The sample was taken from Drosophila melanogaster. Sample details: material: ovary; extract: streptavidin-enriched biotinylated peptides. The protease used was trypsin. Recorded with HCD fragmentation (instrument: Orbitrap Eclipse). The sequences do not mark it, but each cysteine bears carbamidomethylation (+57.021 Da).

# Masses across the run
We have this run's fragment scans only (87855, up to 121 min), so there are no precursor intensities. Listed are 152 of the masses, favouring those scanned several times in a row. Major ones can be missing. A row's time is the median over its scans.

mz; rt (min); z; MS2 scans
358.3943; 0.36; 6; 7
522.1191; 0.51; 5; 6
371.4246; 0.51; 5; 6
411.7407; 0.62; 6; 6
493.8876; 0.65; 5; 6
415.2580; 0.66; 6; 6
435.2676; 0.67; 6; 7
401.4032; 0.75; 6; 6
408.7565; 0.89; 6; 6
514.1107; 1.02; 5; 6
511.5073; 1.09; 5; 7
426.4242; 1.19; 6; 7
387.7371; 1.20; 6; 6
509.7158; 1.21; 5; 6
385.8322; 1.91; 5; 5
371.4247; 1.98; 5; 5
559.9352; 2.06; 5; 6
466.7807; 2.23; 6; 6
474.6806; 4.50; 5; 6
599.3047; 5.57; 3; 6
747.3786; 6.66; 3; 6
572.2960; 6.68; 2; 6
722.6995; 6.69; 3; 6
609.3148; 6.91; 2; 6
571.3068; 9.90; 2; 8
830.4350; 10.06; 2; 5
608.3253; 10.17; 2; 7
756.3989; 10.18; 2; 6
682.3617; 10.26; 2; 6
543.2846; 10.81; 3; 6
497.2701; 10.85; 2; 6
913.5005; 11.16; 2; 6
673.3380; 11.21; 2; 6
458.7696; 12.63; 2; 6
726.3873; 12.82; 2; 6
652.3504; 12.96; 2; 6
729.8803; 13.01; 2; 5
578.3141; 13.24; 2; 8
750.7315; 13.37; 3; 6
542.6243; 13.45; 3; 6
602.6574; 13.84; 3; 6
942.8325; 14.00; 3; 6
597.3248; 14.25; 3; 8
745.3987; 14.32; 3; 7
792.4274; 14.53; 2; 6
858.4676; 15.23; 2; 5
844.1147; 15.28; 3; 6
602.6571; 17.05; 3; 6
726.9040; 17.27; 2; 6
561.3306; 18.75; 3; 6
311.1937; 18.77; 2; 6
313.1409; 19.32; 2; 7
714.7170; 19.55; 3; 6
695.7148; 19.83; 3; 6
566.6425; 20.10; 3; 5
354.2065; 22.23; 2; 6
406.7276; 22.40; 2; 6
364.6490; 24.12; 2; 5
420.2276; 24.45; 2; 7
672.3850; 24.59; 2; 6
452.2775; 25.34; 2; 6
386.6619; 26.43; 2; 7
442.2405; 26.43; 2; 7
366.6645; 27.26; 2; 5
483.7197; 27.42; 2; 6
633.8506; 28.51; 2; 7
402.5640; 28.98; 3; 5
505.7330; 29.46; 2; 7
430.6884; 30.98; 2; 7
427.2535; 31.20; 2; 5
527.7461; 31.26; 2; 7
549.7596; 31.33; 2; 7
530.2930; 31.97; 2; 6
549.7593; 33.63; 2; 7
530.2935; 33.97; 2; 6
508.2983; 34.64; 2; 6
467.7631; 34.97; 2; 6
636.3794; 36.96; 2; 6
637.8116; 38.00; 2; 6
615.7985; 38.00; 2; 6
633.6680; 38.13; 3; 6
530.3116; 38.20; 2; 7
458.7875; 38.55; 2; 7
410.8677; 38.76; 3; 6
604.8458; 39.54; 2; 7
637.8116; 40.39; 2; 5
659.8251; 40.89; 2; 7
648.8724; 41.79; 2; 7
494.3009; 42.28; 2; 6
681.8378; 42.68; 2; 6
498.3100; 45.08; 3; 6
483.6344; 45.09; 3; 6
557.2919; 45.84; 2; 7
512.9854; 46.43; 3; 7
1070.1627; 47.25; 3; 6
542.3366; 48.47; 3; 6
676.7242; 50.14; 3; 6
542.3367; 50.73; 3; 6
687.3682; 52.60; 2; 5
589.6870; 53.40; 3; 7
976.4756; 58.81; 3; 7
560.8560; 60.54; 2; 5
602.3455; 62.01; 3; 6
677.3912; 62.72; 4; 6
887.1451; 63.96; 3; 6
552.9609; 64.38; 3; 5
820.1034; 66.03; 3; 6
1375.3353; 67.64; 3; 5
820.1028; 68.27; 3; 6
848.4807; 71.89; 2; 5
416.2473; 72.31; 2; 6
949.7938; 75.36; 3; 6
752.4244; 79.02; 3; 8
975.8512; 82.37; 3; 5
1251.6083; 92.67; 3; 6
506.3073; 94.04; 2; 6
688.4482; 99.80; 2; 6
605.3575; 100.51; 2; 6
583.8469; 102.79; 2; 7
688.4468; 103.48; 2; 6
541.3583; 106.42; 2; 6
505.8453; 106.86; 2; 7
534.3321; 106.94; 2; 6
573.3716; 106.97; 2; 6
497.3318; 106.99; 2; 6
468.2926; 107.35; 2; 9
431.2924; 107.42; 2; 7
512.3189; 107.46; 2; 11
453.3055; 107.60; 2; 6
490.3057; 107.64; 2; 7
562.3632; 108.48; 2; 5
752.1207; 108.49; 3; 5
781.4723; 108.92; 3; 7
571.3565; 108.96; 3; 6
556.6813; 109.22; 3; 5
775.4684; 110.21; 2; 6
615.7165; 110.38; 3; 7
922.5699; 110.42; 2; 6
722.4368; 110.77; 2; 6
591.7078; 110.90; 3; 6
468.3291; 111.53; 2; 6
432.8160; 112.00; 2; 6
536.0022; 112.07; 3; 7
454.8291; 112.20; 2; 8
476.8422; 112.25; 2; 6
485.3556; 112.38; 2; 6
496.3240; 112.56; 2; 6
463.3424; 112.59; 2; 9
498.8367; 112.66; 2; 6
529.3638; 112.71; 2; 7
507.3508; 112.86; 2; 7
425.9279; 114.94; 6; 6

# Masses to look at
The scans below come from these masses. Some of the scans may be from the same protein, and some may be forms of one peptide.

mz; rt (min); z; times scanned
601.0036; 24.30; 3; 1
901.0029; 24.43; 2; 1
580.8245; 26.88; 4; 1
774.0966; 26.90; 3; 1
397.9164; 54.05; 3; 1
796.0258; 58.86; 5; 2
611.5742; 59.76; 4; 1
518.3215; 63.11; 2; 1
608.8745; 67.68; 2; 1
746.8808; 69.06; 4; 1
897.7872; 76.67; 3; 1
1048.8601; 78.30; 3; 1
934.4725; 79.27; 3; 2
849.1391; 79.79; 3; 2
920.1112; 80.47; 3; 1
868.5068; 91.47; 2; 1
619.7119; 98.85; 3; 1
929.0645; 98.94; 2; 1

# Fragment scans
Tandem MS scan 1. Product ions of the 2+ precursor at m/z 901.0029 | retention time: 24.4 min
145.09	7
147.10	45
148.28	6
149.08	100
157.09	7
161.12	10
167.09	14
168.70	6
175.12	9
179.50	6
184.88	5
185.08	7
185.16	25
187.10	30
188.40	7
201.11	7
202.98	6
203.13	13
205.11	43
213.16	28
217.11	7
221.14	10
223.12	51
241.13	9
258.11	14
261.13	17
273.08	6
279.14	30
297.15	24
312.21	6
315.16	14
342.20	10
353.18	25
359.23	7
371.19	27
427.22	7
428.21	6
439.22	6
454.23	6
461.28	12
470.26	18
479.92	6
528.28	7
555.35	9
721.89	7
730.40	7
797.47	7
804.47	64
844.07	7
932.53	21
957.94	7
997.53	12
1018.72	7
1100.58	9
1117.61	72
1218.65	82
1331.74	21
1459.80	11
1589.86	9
Best match: VLEQLTGQQPVFSKAR (confidence 99%)
From: Large ribosomal subunit protein uL5 (RpL11, P46222)
Matched peaks:
175.12: y1
185.16: a2
213.16: b2
342.20: b3
353.18: internal LEQ-H2O
371.19: internal LEQ
461.28: y4
470.26: b4
721.89: y13-NH3 2+
730.40: y13 2+
804.47: y7
932.53: y8
997.53: b9
1100.58: y10-NH3
1117.61: y10
1218.65: y11
1331.74: y12
1459.80: y13

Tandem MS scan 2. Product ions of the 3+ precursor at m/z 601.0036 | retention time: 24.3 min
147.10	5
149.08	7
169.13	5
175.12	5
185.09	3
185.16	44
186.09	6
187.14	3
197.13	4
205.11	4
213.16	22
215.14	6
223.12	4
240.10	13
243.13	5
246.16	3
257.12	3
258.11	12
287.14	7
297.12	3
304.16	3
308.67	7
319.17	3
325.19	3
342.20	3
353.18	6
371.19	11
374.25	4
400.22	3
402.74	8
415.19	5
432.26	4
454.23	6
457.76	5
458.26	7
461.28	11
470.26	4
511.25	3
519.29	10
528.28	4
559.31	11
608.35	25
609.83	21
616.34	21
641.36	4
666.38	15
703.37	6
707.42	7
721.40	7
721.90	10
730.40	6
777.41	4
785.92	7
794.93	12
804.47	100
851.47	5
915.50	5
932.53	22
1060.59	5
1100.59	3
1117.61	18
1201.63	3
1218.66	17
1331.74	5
The same neutral mass as scan 1, at another charge and at about the same time. Shared peaks include that scan's y1, y4, y7, y8, y10, y11, y12 and y13 2+.
Best match: VLEQLTGQQPVFSKAR (confidence 99%)
From: Large ribosomal subunit protein uL5 (RpL11, P46222)
Matched peaks:
169.13: internal PV-CO
175.12: y1
185.16: a2
186.09: internal GQ
187.14: internal LT-CO
197.13: internal PV
213.16: b2
215.14: internal LT
240.10: internal EQ-H2O
243.13: internal LE
246.16: y2
257.12: internal QQ
258.11: internal EQ
287.14: internal TGQ
325.19: internal QPV
342.20: b3
353.18: internal LEQ-H2O
371.19: internal LEQ
374.25: y3
400.22: internal QLTG
402.74: y7 2+
415.19: internal TGQQ
457.76: y8-H2O 2+
458.26: y8-NH3 2+
461.28: y4
470.26: b4
559.31: y10 2+
608.35: y5
609.83: y11 2+
666.38: y12 2+
707.42: y6
721.40: y13-H2O 2+
721.90: y13-NH3 2+
730.40: y13 2+
785.92: y14-H2O 2+
794.93: y14 2+
804.47: y7
851.47: y15 2+
915.50: y8-NH3
932.53: y8
1060.59: y9
1100.59: y10-NH3
1117.61: y10
1201.63: y11-NH3
1218.66: y11
1331.74: y12
Likely interfering peptide: VAKDVQVQVAKIDVTTSPSLSGR (4+, m/z 600.34): y3 319.17, y4 432.26, y5 519.29, y6 616.34, b6 641.36, y7 703.37

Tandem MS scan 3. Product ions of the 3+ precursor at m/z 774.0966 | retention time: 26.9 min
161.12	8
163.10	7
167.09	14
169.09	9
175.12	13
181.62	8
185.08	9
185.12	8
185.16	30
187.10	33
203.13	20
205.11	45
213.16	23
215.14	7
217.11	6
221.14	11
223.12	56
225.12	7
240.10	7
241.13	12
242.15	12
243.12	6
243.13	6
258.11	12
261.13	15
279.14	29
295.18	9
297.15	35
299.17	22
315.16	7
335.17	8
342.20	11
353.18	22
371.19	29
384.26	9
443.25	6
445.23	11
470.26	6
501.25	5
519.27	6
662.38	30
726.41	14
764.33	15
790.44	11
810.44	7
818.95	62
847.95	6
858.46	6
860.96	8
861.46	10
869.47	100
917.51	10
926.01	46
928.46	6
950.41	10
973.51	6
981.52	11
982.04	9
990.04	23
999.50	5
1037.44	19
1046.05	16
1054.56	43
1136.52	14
Relative to scan 1, the neutral mass is about 519.28 Da heavier. Shared peaks include scan 1's b2, b3, b4 and y1. Shifted by that mass, divided by the ion's charge: that scan's y13 2+ to 990.04 (y17 2+ here).
Best match: VLEQLTGQQPVFSKARYTVR (confidence 90%)
From: Large ribosomal subunit protein uL5 (RpL11, P46222)
Matched peaks:
175.12: y1
185.16: a2
213.16: b2
215.14: internal LT
225.12: internal LE-H2O
240.10: internal EQ-H2O
242.15: internal QL
243.13: internal LE
258.11: internal EQ
342.20: b3
353.18: internal LEQ-H2O
371.19: internal LEQ
470.26: b4
662.38: y11 2+
726.41: y12 2+
790.44: y13 2+
810.44: y14-NH3 2+
818.95: y14 2+
860.96: y15-NH3 2+
861.46: y15-NH3 2+ isotope
869.47: b8
917.51: y16-NH3 2+
926.01: y16 2+
981.52: y17-NH3 2+
990.04: y17 2+
1046.05: y18-NH3 2+
1054.56: y18 2+

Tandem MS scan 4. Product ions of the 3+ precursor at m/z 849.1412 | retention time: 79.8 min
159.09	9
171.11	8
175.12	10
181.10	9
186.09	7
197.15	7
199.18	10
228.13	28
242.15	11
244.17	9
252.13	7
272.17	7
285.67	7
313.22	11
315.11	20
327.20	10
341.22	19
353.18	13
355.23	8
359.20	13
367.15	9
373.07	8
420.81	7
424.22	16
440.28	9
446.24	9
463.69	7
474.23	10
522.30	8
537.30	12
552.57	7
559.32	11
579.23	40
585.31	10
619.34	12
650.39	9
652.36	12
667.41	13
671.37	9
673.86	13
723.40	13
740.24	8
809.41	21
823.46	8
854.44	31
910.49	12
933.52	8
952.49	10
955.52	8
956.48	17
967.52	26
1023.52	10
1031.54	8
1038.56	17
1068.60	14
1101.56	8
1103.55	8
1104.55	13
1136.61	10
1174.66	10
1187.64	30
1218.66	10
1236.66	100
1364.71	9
Best match: GGLIVNISSVAGLQPTAIMAIYSAAK (confidence 90%)
From: Fat body protein 2 (Dmel\CG4842, Q9VV47)
Matched peaks:
228.13: b3
242.15: internal AGL
313.22: a4
327.20: internal IVN
341.22: b4
440.28: b5
537.30: b6-NH3
585.31: internal PTAIMA
650.39: b7-NH3
652.36: y6
667.41: b7
673.86: y13-H2O 2+
723.40: y7
823.46: b9-H2O
854.44: y8
967.52: y9
1038.56: y10
1068.60: b12
1218.66: y12-H2O
1236.66: y12
1364.71: y13

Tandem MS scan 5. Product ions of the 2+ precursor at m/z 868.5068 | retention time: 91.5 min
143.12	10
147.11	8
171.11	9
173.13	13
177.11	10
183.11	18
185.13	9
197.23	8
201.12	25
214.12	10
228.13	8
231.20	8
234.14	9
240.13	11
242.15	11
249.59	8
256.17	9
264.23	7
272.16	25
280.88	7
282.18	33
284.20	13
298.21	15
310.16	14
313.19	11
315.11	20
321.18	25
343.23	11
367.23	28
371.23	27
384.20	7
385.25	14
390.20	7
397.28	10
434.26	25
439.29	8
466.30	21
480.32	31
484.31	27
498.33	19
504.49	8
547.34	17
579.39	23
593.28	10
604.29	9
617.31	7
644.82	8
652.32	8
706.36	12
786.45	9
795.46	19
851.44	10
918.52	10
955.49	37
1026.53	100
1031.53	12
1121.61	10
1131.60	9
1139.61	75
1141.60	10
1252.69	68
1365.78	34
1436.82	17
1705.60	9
Best match: VTVALLLACTFLLSSK (confidence 99%)
From: Innexin inx4 (zpg, Q9VRX6)
Matched peaks:
143.12: internal VA-CO
147.11: y1
171.11: internal VA
173.13: a2
183.11: b2-H2O
185.13: internal AL
201.12: b2
234.14: y2
272.16: internal TVA
282.18: b3-H2O
284.20: internal VAL
298.21: internal ALL
321.18: y3
343.23: a4
371.23: b4
385.25: internal TVAL
397.28: internal VALL
434.26: y4
466.30: b5-H2O
484.31: b5
547.34: y5
579.39: b6-H2O
795.46: y7
955.49: y8
1026.53: y9
1121.61: y10-H2O
1139.61: y10
1252.69: y11
1365.78: y12
1436.82: y13

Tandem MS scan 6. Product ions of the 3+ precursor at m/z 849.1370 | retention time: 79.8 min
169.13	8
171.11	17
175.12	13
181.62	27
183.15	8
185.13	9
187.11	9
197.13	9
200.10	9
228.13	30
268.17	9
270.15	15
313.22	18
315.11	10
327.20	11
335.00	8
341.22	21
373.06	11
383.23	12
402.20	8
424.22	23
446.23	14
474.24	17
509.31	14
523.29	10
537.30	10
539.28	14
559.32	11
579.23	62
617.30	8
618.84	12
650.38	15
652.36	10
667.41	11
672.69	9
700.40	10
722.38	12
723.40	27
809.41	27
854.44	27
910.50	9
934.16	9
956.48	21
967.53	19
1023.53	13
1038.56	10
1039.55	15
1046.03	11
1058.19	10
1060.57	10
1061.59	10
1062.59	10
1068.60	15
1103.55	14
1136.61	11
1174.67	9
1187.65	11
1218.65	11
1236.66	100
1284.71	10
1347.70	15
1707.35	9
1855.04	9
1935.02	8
Same precursor as scan 4 and at about the same time. Shared peaks include scan 4's b7, b12, y6, y7, y8, y9, y10 and y12.
Best match: GGLIVNISSVAGLQPTAIMAIYSAAK (confidence 90%)
From: Fat body protein 2 (Dmel\CG4842, Q9VV47)
Matched peaks:
228.13: b3
270.15: y5 2+
313.22: a4
327.20: internal IVN
341.22: b4
383.23: internal PTAI
402.20: internal NISS
537.30: b6-NH3
539.28: y5
618.84: y12 2+
650.38: b7-NH3
652.36: y6
667.41: b7
723.40: y7
854.44: y8
967.53: y9
1038.56: y10
1068.60: b12
1218.65: y12-H2O
1236.66: y12
1347.70: y13-NH3

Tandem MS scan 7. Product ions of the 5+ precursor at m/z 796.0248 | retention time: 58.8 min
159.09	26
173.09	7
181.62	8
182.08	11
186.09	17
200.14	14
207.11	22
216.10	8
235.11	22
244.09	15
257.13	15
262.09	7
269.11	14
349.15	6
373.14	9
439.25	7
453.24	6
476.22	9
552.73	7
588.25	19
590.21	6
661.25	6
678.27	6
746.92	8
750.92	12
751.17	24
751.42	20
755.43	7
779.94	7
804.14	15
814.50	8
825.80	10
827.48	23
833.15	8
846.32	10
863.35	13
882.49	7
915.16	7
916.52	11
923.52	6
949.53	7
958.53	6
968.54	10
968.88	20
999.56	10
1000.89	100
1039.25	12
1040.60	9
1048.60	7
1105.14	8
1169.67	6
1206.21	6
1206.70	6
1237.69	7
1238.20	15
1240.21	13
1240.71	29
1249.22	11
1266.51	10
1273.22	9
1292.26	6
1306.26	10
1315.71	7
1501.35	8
Best match: YANEEAANLPGTTVAHQLVVAIRQKCTPEEVVNILK (confidence 90%)
From: Nuclear cap-binding protein subunit 1 (Cbp80, Q7K4N3)
Matched peaks:
207.11: a2
235.11: b2
257.13: internal AAN
349.15: b3
373.14: internal NEE
590.21: b5-NH3
661.25: b6-NH3
678.27: b6
814.50: y7
846.32: b8-NH3
863.35: b8
949.53: y16 2+
968.54: y26 3+
968.88: y26 3+ isotope
1000.89: y27 3+
1040.60: y9
1048.60: y18 2+
1105.14: y19 2+
1237.69: y21 2+
1238.20: y21 2+ isotope
1273.22: y22 2+

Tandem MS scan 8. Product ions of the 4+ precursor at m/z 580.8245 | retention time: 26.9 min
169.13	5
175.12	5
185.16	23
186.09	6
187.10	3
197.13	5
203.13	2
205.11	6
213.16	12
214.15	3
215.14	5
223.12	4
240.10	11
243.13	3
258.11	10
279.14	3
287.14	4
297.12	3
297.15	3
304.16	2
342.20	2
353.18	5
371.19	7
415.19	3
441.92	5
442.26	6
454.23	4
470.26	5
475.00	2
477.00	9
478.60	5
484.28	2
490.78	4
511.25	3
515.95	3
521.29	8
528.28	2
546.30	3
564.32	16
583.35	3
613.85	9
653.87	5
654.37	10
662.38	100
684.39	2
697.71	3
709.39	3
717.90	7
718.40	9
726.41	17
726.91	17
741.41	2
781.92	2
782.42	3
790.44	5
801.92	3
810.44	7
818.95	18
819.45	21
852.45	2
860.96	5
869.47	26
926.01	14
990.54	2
The same neutral mass as scan 3, at another charge and at about the same time. Recurring here: that scan's b4, b8, y1, y11 2+, y12 2+, y13 2+, y14 2+ and y16 2+.
Best match: VLEQLTGQQPVFSKARYTVR (confidence 99%)
From: Large ribosomal subunit protein uL5 (RpL11, P46222)
Matched peaks:
169.13: internal PV-CO
175.12: y1
185.16: a2
186.09: internal GQ
197.13: internal PV
213.16: b2
215.14: internal LT
240.10: internal EQ-H2O
243.13: internal LE
258.11: internal EQ
287.14: internal TGQ
342.20: b3
353.18: internal LEQ-H2O
371.19: internal LEQ
415.19: internal TGQQ
441.92: y11 3+
442.26: y11 3+ isotope
470.26: b4
484.28: internal LEQL
490.78: y8 2+
546.30: y14 3+
564.32: y9 2+
583.35: b5
613.85: y10 2+
653.87: y11-NH3 2+
662.38: y11 2+
684.39: b6
717.90: y12-NH3 2+
718.40: y12-NH3 2+ isotope
726.41: y12 2+
726.91: y12 2+ isotope
741.41: b7
781.92: y13-NH3 2+
782.42: y13-NH3 2+ isotope
790.44: y13 2+
810.44: y14-NH3 2+
818.95: y14 2+
819.45: y14 2+ isotope
852.45: b8-NH3
860.96: y15-NH3 2+
869.47: b8
926.01: y16 2+

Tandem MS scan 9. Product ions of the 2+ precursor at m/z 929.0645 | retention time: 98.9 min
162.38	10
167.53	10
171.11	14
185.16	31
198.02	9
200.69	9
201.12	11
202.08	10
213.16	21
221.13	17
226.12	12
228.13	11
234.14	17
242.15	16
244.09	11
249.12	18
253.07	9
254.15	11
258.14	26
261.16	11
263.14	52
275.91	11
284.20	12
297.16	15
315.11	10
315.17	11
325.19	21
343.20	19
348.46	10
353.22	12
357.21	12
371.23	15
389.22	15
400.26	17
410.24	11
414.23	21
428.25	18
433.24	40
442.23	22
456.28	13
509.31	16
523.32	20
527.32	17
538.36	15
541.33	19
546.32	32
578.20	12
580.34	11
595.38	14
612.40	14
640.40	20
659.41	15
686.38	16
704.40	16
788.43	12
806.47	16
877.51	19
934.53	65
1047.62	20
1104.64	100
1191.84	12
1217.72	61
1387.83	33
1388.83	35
Best match: LVSGLGLLGIGAFLLAQSK (confidence 99%)
From: GEO09656p1 (Dmel\CG31360, Q8MZ28)
Matched peaks:
171.11: internal GL
185.16: a2
213.16: b2
228.13: internal GLG
234.14: y2
242.15: internal IGA
258.14: internal SGL
261.16: internal FL
284.20: internal LGL
315.17: internal SGLG
357.21: b4
389.22: internal IGAF
433.24: y4
509.31: b6-H2O
527.32: b6
546.32: y5
612.40: a7
640.40: b7
659.41: y6
806.47: y7
877.51: y8
934.53: y9
1047.62: y10
1104.64: y11
1217.72: y12
1387.83: y14
1388.83: y14 isotope

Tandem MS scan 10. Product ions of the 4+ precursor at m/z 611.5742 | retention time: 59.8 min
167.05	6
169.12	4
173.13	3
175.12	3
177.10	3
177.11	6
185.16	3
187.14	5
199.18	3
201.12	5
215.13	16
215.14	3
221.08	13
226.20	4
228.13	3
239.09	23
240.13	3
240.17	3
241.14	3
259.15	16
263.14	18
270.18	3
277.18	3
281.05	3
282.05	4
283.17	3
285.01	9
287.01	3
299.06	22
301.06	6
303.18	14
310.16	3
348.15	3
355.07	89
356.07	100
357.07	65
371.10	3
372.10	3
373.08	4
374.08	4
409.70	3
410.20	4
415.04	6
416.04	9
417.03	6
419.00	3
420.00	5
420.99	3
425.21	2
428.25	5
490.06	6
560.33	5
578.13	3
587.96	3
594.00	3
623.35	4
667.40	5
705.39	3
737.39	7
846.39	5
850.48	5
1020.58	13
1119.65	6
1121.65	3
Best match: MPEKCTVYTTLVGLLNAKNYK (confidence 90%)
From: Nuclear cap-binding protein subunit 1 (Cbp80, Q7K4N3)
Matched peaks:
560.33: y10 2+
623.35: y5
667.40: y12 2+
737.39: y6
846.39: b7
850.48: y7
1020.58: y9
1119.65: y10

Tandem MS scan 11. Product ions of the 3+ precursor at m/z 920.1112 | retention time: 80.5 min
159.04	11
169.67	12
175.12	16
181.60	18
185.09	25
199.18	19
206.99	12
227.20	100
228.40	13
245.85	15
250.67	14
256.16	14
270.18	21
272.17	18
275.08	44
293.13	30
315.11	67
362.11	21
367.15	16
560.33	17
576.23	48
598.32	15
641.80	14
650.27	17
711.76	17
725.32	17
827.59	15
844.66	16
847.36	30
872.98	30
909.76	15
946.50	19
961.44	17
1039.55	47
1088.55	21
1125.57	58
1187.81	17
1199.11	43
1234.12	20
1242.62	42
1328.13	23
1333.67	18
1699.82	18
Best match: NCSFGDWFVLMRVGNNISPELFR (confidence 90%)
From: Innexin inx4 (zpg, Q9VRX6)
Matched peaks:
175.12: y1
275.08: b2
362.11: b3
872.98: y15 2+
946.50: y16 2+
1039.55: y17 2+
1088.55: y18-NH3 2+
1125.57: y19 2+
1199.11: y20 2+
1234.12: y21-NH3 2+
1242.62: y21 2+

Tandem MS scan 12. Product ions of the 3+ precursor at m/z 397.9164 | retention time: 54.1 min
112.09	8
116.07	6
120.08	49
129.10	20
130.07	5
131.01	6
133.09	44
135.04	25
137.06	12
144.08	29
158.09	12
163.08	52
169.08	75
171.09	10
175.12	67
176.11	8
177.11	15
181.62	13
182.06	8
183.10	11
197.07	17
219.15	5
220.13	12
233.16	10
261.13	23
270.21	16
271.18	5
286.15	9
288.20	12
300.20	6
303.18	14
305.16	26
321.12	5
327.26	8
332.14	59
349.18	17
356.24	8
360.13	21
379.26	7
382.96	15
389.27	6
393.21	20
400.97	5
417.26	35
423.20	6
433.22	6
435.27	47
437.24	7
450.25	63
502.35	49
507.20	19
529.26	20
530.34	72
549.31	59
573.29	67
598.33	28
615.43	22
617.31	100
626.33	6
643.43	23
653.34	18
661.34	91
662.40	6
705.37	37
Best match: RLFLIVFQR (confidence 99%)
From: Nuclear cap-binding protein subunit 1 (Cbp80, Q7K4N3)
Matched peaks:
112.09: R-NH3 immonium
120.08: F immonium
158.09: y1-NH3
175.12: y1
286.15: y2-NH3
303.18: y2
389.27: a3
417.26: b3
433.22: y3-NH3
450.25: y3
502.35: a4
530.34: b4
549.31: y4
615.43: a5
643.43: b5
662.40: y5

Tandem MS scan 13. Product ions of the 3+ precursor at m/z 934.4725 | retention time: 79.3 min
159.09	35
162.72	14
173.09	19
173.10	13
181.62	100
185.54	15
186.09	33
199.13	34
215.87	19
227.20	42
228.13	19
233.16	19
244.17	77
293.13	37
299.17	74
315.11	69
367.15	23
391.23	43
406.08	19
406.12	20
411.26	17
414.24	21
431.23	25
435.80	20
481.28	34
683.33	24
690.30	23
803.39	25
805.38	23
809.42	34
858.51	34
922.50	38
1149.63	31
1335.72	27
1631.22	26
Best match: NALLSLYNGDYNQWNIITM(ox)AVFPK (confidence 90%)
From: Innexin inx4 (zpg, Q9VRX6)
Matched peaks:
159.09: W immonium
186.09: b2
244.17: y2
299.17: b3
391.23: y3
481.28: b5-H2O
809.42: y7
858.51: y8-CH4SO
922.50: y8
1149.63: y10

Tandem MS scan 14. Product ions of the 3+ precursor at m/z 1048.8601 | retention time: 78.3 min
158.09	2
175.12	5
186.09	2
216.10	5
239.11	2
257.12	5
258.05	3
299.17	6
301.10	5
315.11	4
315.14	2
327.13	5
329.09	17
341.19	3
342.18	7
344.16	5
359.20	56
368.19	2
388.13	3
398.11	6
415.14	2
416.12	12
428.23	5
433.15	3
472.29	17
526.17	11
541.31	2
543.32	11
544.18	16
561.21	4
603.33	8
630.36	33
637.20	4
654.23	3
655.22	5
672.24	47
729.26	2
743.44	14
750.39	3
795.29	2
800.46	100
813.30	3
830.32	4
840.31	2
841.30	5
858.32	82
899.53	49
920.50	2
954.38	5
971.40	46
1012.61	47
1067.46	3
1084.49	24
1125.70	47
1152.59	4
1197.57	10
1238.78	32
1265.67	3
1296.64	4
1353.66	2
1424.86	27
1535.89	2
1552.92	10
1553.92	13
Compared with scan 13, this peptide measures about 343.16 Da heavier. The peaks in common include that scan's b2 and b3. Moved by the same mass: scan 13's y7 to 1152.59 (y10 here), y8 to 1265.67 (y11 here).
Best match: NALLSLYNGDYNQWNIITMAVFPKCAK (confidence 90%)
From: Innexin inx4 (zpg, Q9VRX6)
Matched peaks:
158.09: a2
186.09: b2
299.17: b3
603.33: y5
750.39: y6
920.50: y8
1152.59: y10
1265.67: y11

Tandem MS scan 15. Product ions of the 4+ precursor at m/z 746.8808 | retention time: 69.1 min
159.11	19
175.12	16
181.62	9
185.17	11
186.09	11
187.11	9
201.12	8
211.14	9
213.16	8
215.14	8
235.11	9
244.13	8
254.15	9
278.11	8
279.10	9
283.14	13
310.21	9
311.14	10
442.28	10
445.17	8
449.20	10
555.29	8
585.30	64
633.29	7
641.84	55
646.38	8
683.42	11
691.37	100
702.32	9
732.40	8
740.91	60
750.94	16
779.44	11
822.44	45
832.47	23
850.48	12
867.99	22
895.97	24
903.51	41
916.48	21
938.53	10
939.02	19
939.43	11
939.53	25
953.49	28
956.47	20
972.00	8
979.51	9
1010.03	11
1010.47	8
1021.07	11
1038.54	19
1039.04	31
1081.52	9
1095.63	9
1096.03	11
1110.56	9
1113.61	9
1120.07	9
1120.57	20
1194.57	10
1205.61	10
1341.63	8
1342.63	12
Best match: YDPSIGIYGLDFYVVLGRPGYNVNHR (confidence 99%)
From: Large ribosomal subunit protein uL5 (RpL11, P46222)
Matched peaks:
175.12: y1
185.17: internal VL-CO
201.12: internal SI
213.16: internal VL
278.11: internal YN
279.10: b2
283.14: internal FY-CO
311.14: internal FY
445.17: b4-H2O
449.20: internal YGLD
585.30: y10 2+
633.29: b6
641.84: y11 2+
691.37: y12 2+
732.40: y13-NH3 2+
740.91: y13 2+
822.44: y14 2+
895.97: y15 2+
939.43: y8-NH3
953.49: y16 2+
956.47: y8
1010.03: y17 2+
1038.54: y18 2+
1039.04: y18 2+ isotope
1120.07: y19 2+
1120.57: y19 2+ isotope
1194.57: b11
1341.63: b12
1342.63: b12 isotope

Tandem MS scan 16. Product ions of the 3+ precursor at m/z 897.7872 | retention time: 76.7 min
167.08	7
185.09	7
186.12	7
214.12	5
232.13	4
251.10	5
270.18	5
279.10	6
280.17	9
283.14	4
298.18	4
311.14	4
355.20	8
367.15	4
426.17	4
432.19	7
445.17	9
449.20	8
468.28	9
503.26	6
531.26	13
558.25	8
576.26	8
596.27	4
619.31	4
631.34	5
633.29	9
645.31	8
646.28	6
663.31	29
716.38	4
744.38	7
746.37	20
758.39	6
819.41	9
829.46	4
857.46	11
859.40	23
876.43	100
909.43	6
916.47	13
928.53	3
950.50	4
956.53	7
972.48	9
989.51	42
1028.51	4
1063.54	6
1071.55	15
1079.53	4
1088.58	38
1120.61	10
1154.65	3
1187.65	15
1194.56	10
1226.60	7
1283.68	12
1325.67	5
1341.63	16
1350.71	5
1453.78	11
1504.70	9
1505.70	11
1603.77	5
Relative to scan 15, this peptide measures about 293.15 Da lighter. Shared peaks include scan 15's b2, b6, b11 and b12. Moved by the same mass: scan 15's y8 to 663.31 (y6 here).
Best match: YDPSIGIYGLDFYVVLGRPGYNVN (confidence 99%)
From: Large ribosomal subunit protein uL5 (RpL11, P46222)
Matched peaks:
167.08: internal PS-H2O
185.09: internal PS
214.12: y2-H2O
232.13: y2
251.10: a2
270.18: internal VLG
279.10: b2
280.17: internal PSI-H2O
283.14: internal FY-CO
298.18: internal PSI
311.14: internal FY
355.20: internal PSIG
426.17: internal DFY
432.19: internal PGYN
445.17: b4-H2O
449.20: internal YGLD
468.28: internal PSIGI
531.26: internal PGYNV
558.25: b5-H2O
576.26: b5
631.34: internal PSIGIY
633.29: b6
646.28: y6-NH3
663.31: y6
746.37: b7
819.41: y7
859.40: y8-NH3
876.43: y8
909.43: b8
972.48: y9-NH3
989.51: y9
1063.54: b19 2+
1071.55: y10-NH3
1079.53: b10
1088.58: y10
1187.65: y11
1194.56: b11
1341.63: b12
1350.71: y12
1504.70: b13
1505.70: b13 isotope
1603.77: b14

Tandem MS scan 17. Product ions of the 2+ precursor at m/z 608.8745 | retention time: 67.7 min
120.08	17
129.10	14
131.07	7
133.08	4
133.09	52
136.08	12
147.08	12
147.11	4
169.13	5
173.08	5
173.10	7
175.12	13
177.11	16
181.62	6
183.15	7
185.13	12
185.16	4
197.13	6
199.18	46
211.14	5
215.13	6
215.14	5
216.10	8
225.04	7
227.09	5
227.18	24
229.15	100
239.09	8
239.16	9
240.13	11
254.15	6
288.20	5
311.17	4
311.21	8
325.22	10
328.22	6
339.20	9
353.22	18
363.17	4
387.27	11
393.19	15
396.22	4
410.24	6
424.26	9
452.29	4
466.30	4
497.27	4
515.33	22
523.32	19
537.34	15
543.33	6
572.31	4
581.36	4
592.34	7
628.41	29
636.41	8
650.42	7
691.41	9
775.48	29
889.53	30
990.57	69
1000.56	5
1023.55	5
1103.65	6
Best match: LLTNFLQVLR (confidence 99%)
From: Prolyl 3-hydroxylase sudestada1 (sud1, Q9I7H9)
Matched peaks:
120.08: F immonium
175.12: y1
199.18: a2
227.18: b2
288.20: y2
328.22: b3
363.17: internal TNF
387.27: y3
424.26: b4-H2O
515.33: y4
543.33: y9-H2O 2+
628.41: y5
775.48: y6
889.53: y7
990.57: y8
1103.65: y9

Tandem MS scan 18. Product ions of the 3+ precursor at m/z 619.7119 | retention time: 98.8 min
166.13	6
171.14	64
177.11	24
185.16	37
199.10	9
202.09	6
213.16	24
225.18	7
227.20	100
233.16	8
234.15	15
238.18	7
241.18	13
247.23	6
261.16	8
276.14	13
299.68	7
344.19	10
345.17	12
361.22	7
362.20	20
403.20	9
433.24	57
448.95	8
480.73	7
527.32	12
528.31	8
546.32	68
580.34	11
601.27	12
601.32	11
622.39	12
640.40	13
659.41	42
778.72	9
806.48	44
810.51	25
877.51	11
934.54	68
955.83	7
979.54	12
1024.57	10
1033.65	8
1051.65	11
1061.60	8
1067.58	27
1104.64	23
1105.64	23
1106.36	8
The same neutral mass as scan 9, at another charge and at about the same time. Recurring here: that scan's y2, y4, y5, y6, y7, y8, y9 and y11.
Best match: LVSGLGLLGIGAFLLAQSK (confidence 99%)
From: GEO09656p1 (Dmel\CG31360, Q8MZ28)
Matched peaks:
185.16: a2
213.16: b2
233.16: internal FL-CO
234.15: y2
261.16: internal FL
276.14: internal GAF
344.19: y3-H2O
345.17: y3-NH3
362.20: y3
433.24: y4
527.32: b6
528.31: y5-H2O
546.32: y5
622.39: b7-H2O
640.40: b7
659.41: y6
806.48: y7
810.51: b9
877.51: y8
934.54: y9
1033.65: b12-H2O
1051.65: b12
1104.64: y11
1105.64: y11 isotope

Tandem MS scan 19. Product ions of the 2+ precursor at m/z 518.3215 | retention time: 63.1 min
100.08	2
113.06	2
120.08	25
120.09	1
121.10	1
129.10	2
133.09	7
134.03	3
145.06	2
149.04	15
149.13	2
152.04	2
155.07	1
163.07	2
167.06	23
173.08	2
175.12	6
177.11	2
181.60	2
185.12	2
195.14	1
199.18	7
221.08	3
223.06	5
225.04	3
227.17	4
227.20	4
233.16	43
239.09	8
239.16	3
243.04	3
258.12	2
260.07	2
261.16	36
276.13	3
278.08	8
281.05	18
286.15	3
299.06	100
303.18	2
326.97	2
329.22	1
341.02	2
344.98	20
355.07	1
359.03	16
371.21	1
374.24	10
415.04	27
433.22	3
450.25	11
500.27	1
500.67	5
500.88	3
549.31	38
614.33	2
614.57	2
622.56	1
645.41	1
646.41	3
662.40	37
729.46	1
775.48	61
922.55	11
Against scan 12, the neutral mass is about 156.10 Da lighter. The peaks in common include that scan's y1, y2, y3, y4 and y5. Shifted by that mass: that scan's b3 to 261.16 (b2 here), b4 to 374.24 (b3 here).
Best match: LFLIVFQR (confidence 99%)
From: Nuclear cap-binding protein subunit 1 (Cbp80, Q7K4N3)
Matched peaks:
120.08: F immonium
175.12: y1
199.18: internal LI-CO
227.17: internal LI
233.16: a2
261.16: b2
276.13: internal FQ
286.15: y2-NH3
303.18: y2
374.24: b3
433.22: y3-NH3
450.25: y3
549.31: y4
662.40: y5
775.48: y6
922.55: y7

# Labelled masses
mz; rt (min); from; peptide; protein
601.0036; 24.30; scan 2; VLEQLTGQQPVFSKAR; RpL11
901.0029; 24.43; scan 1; VLEQLTGQQPVFSKAR; RpL11
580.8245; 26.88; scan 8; VLEQLTGQQPVFSKARYTVR; RpL11
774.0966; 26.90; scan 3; VLEQLTGQQPVFSKARYTVR; RpL11
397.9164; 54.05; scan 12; RLFLIVFQR; Cbp80
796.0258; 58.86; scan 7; YANEEAANLPGTTVAHQLVVAIRQKCTPEEVVNILK; Cbp80
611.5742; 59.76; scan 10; MPEKCTVYTTLVGLLNAKNYK; Cbp80
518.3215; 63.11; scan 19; LFLIVFQR; Cbp80
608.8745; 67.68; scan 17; LLTNFLQVLR; sud1
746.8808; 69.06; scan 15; YDPSIGIYGLDFYVVLGRPGYNVNHR; RpL11
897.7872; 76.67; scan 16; YDPSIGIYGLDFYVVLGRPGYNVN; RpL11
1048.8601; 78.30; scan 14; NALLSLYNGDYNQWNIITMAVFPKCAK; zpg
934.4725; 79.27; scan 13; NALLSLYNGDYNQWNIITM(ox)AVFPK; zpg
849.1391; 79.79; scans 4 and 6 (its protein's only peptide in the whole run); GGLIVNISSVAGLQPTAIMAIYSAAK; Fat body protein 2 (Q9VV47) (rests on one peptide)
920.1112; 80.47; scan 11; NCSFGDWFVLMRVGNNISPELFR; zpg
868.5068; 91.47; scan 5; VTVALLLACTFLLSSK; zpg
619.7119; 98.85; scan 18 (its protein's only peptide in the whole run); LVSGLGLLGIGAFLLAQSK; GEO09656p1 (Q8MZ28) (rests on one peptide)
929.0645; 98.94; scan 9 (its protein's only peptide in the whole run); LVSGLGLLGIGAFLLAQSK; GEO09656p1 (Q8MZ28) (rests on one peptide)

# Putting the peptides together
- Scans 1, 2, 3, 8, 15 and 16: 4 peptides of Large ribosomal subunit protein uL5 (RpL11, P46222). These scans cover residues 44-63 and 124-149 of its 184 residues.
- Scans 5, 11, 13 and 14: 4 peptides of Innexin inx4 (zpg, Q9VRX6). These scans cover residues 30-45, 213-239 and 323-345 of its 367 residues.
- Scans 7, 10, 12 and 19: 4 peptides of Nuclear cap-binding protein subunit 1 (Cbp80, Q7K4N3). These scans cover residues 82-102, 490-525 and 718-726 of its 800 residues.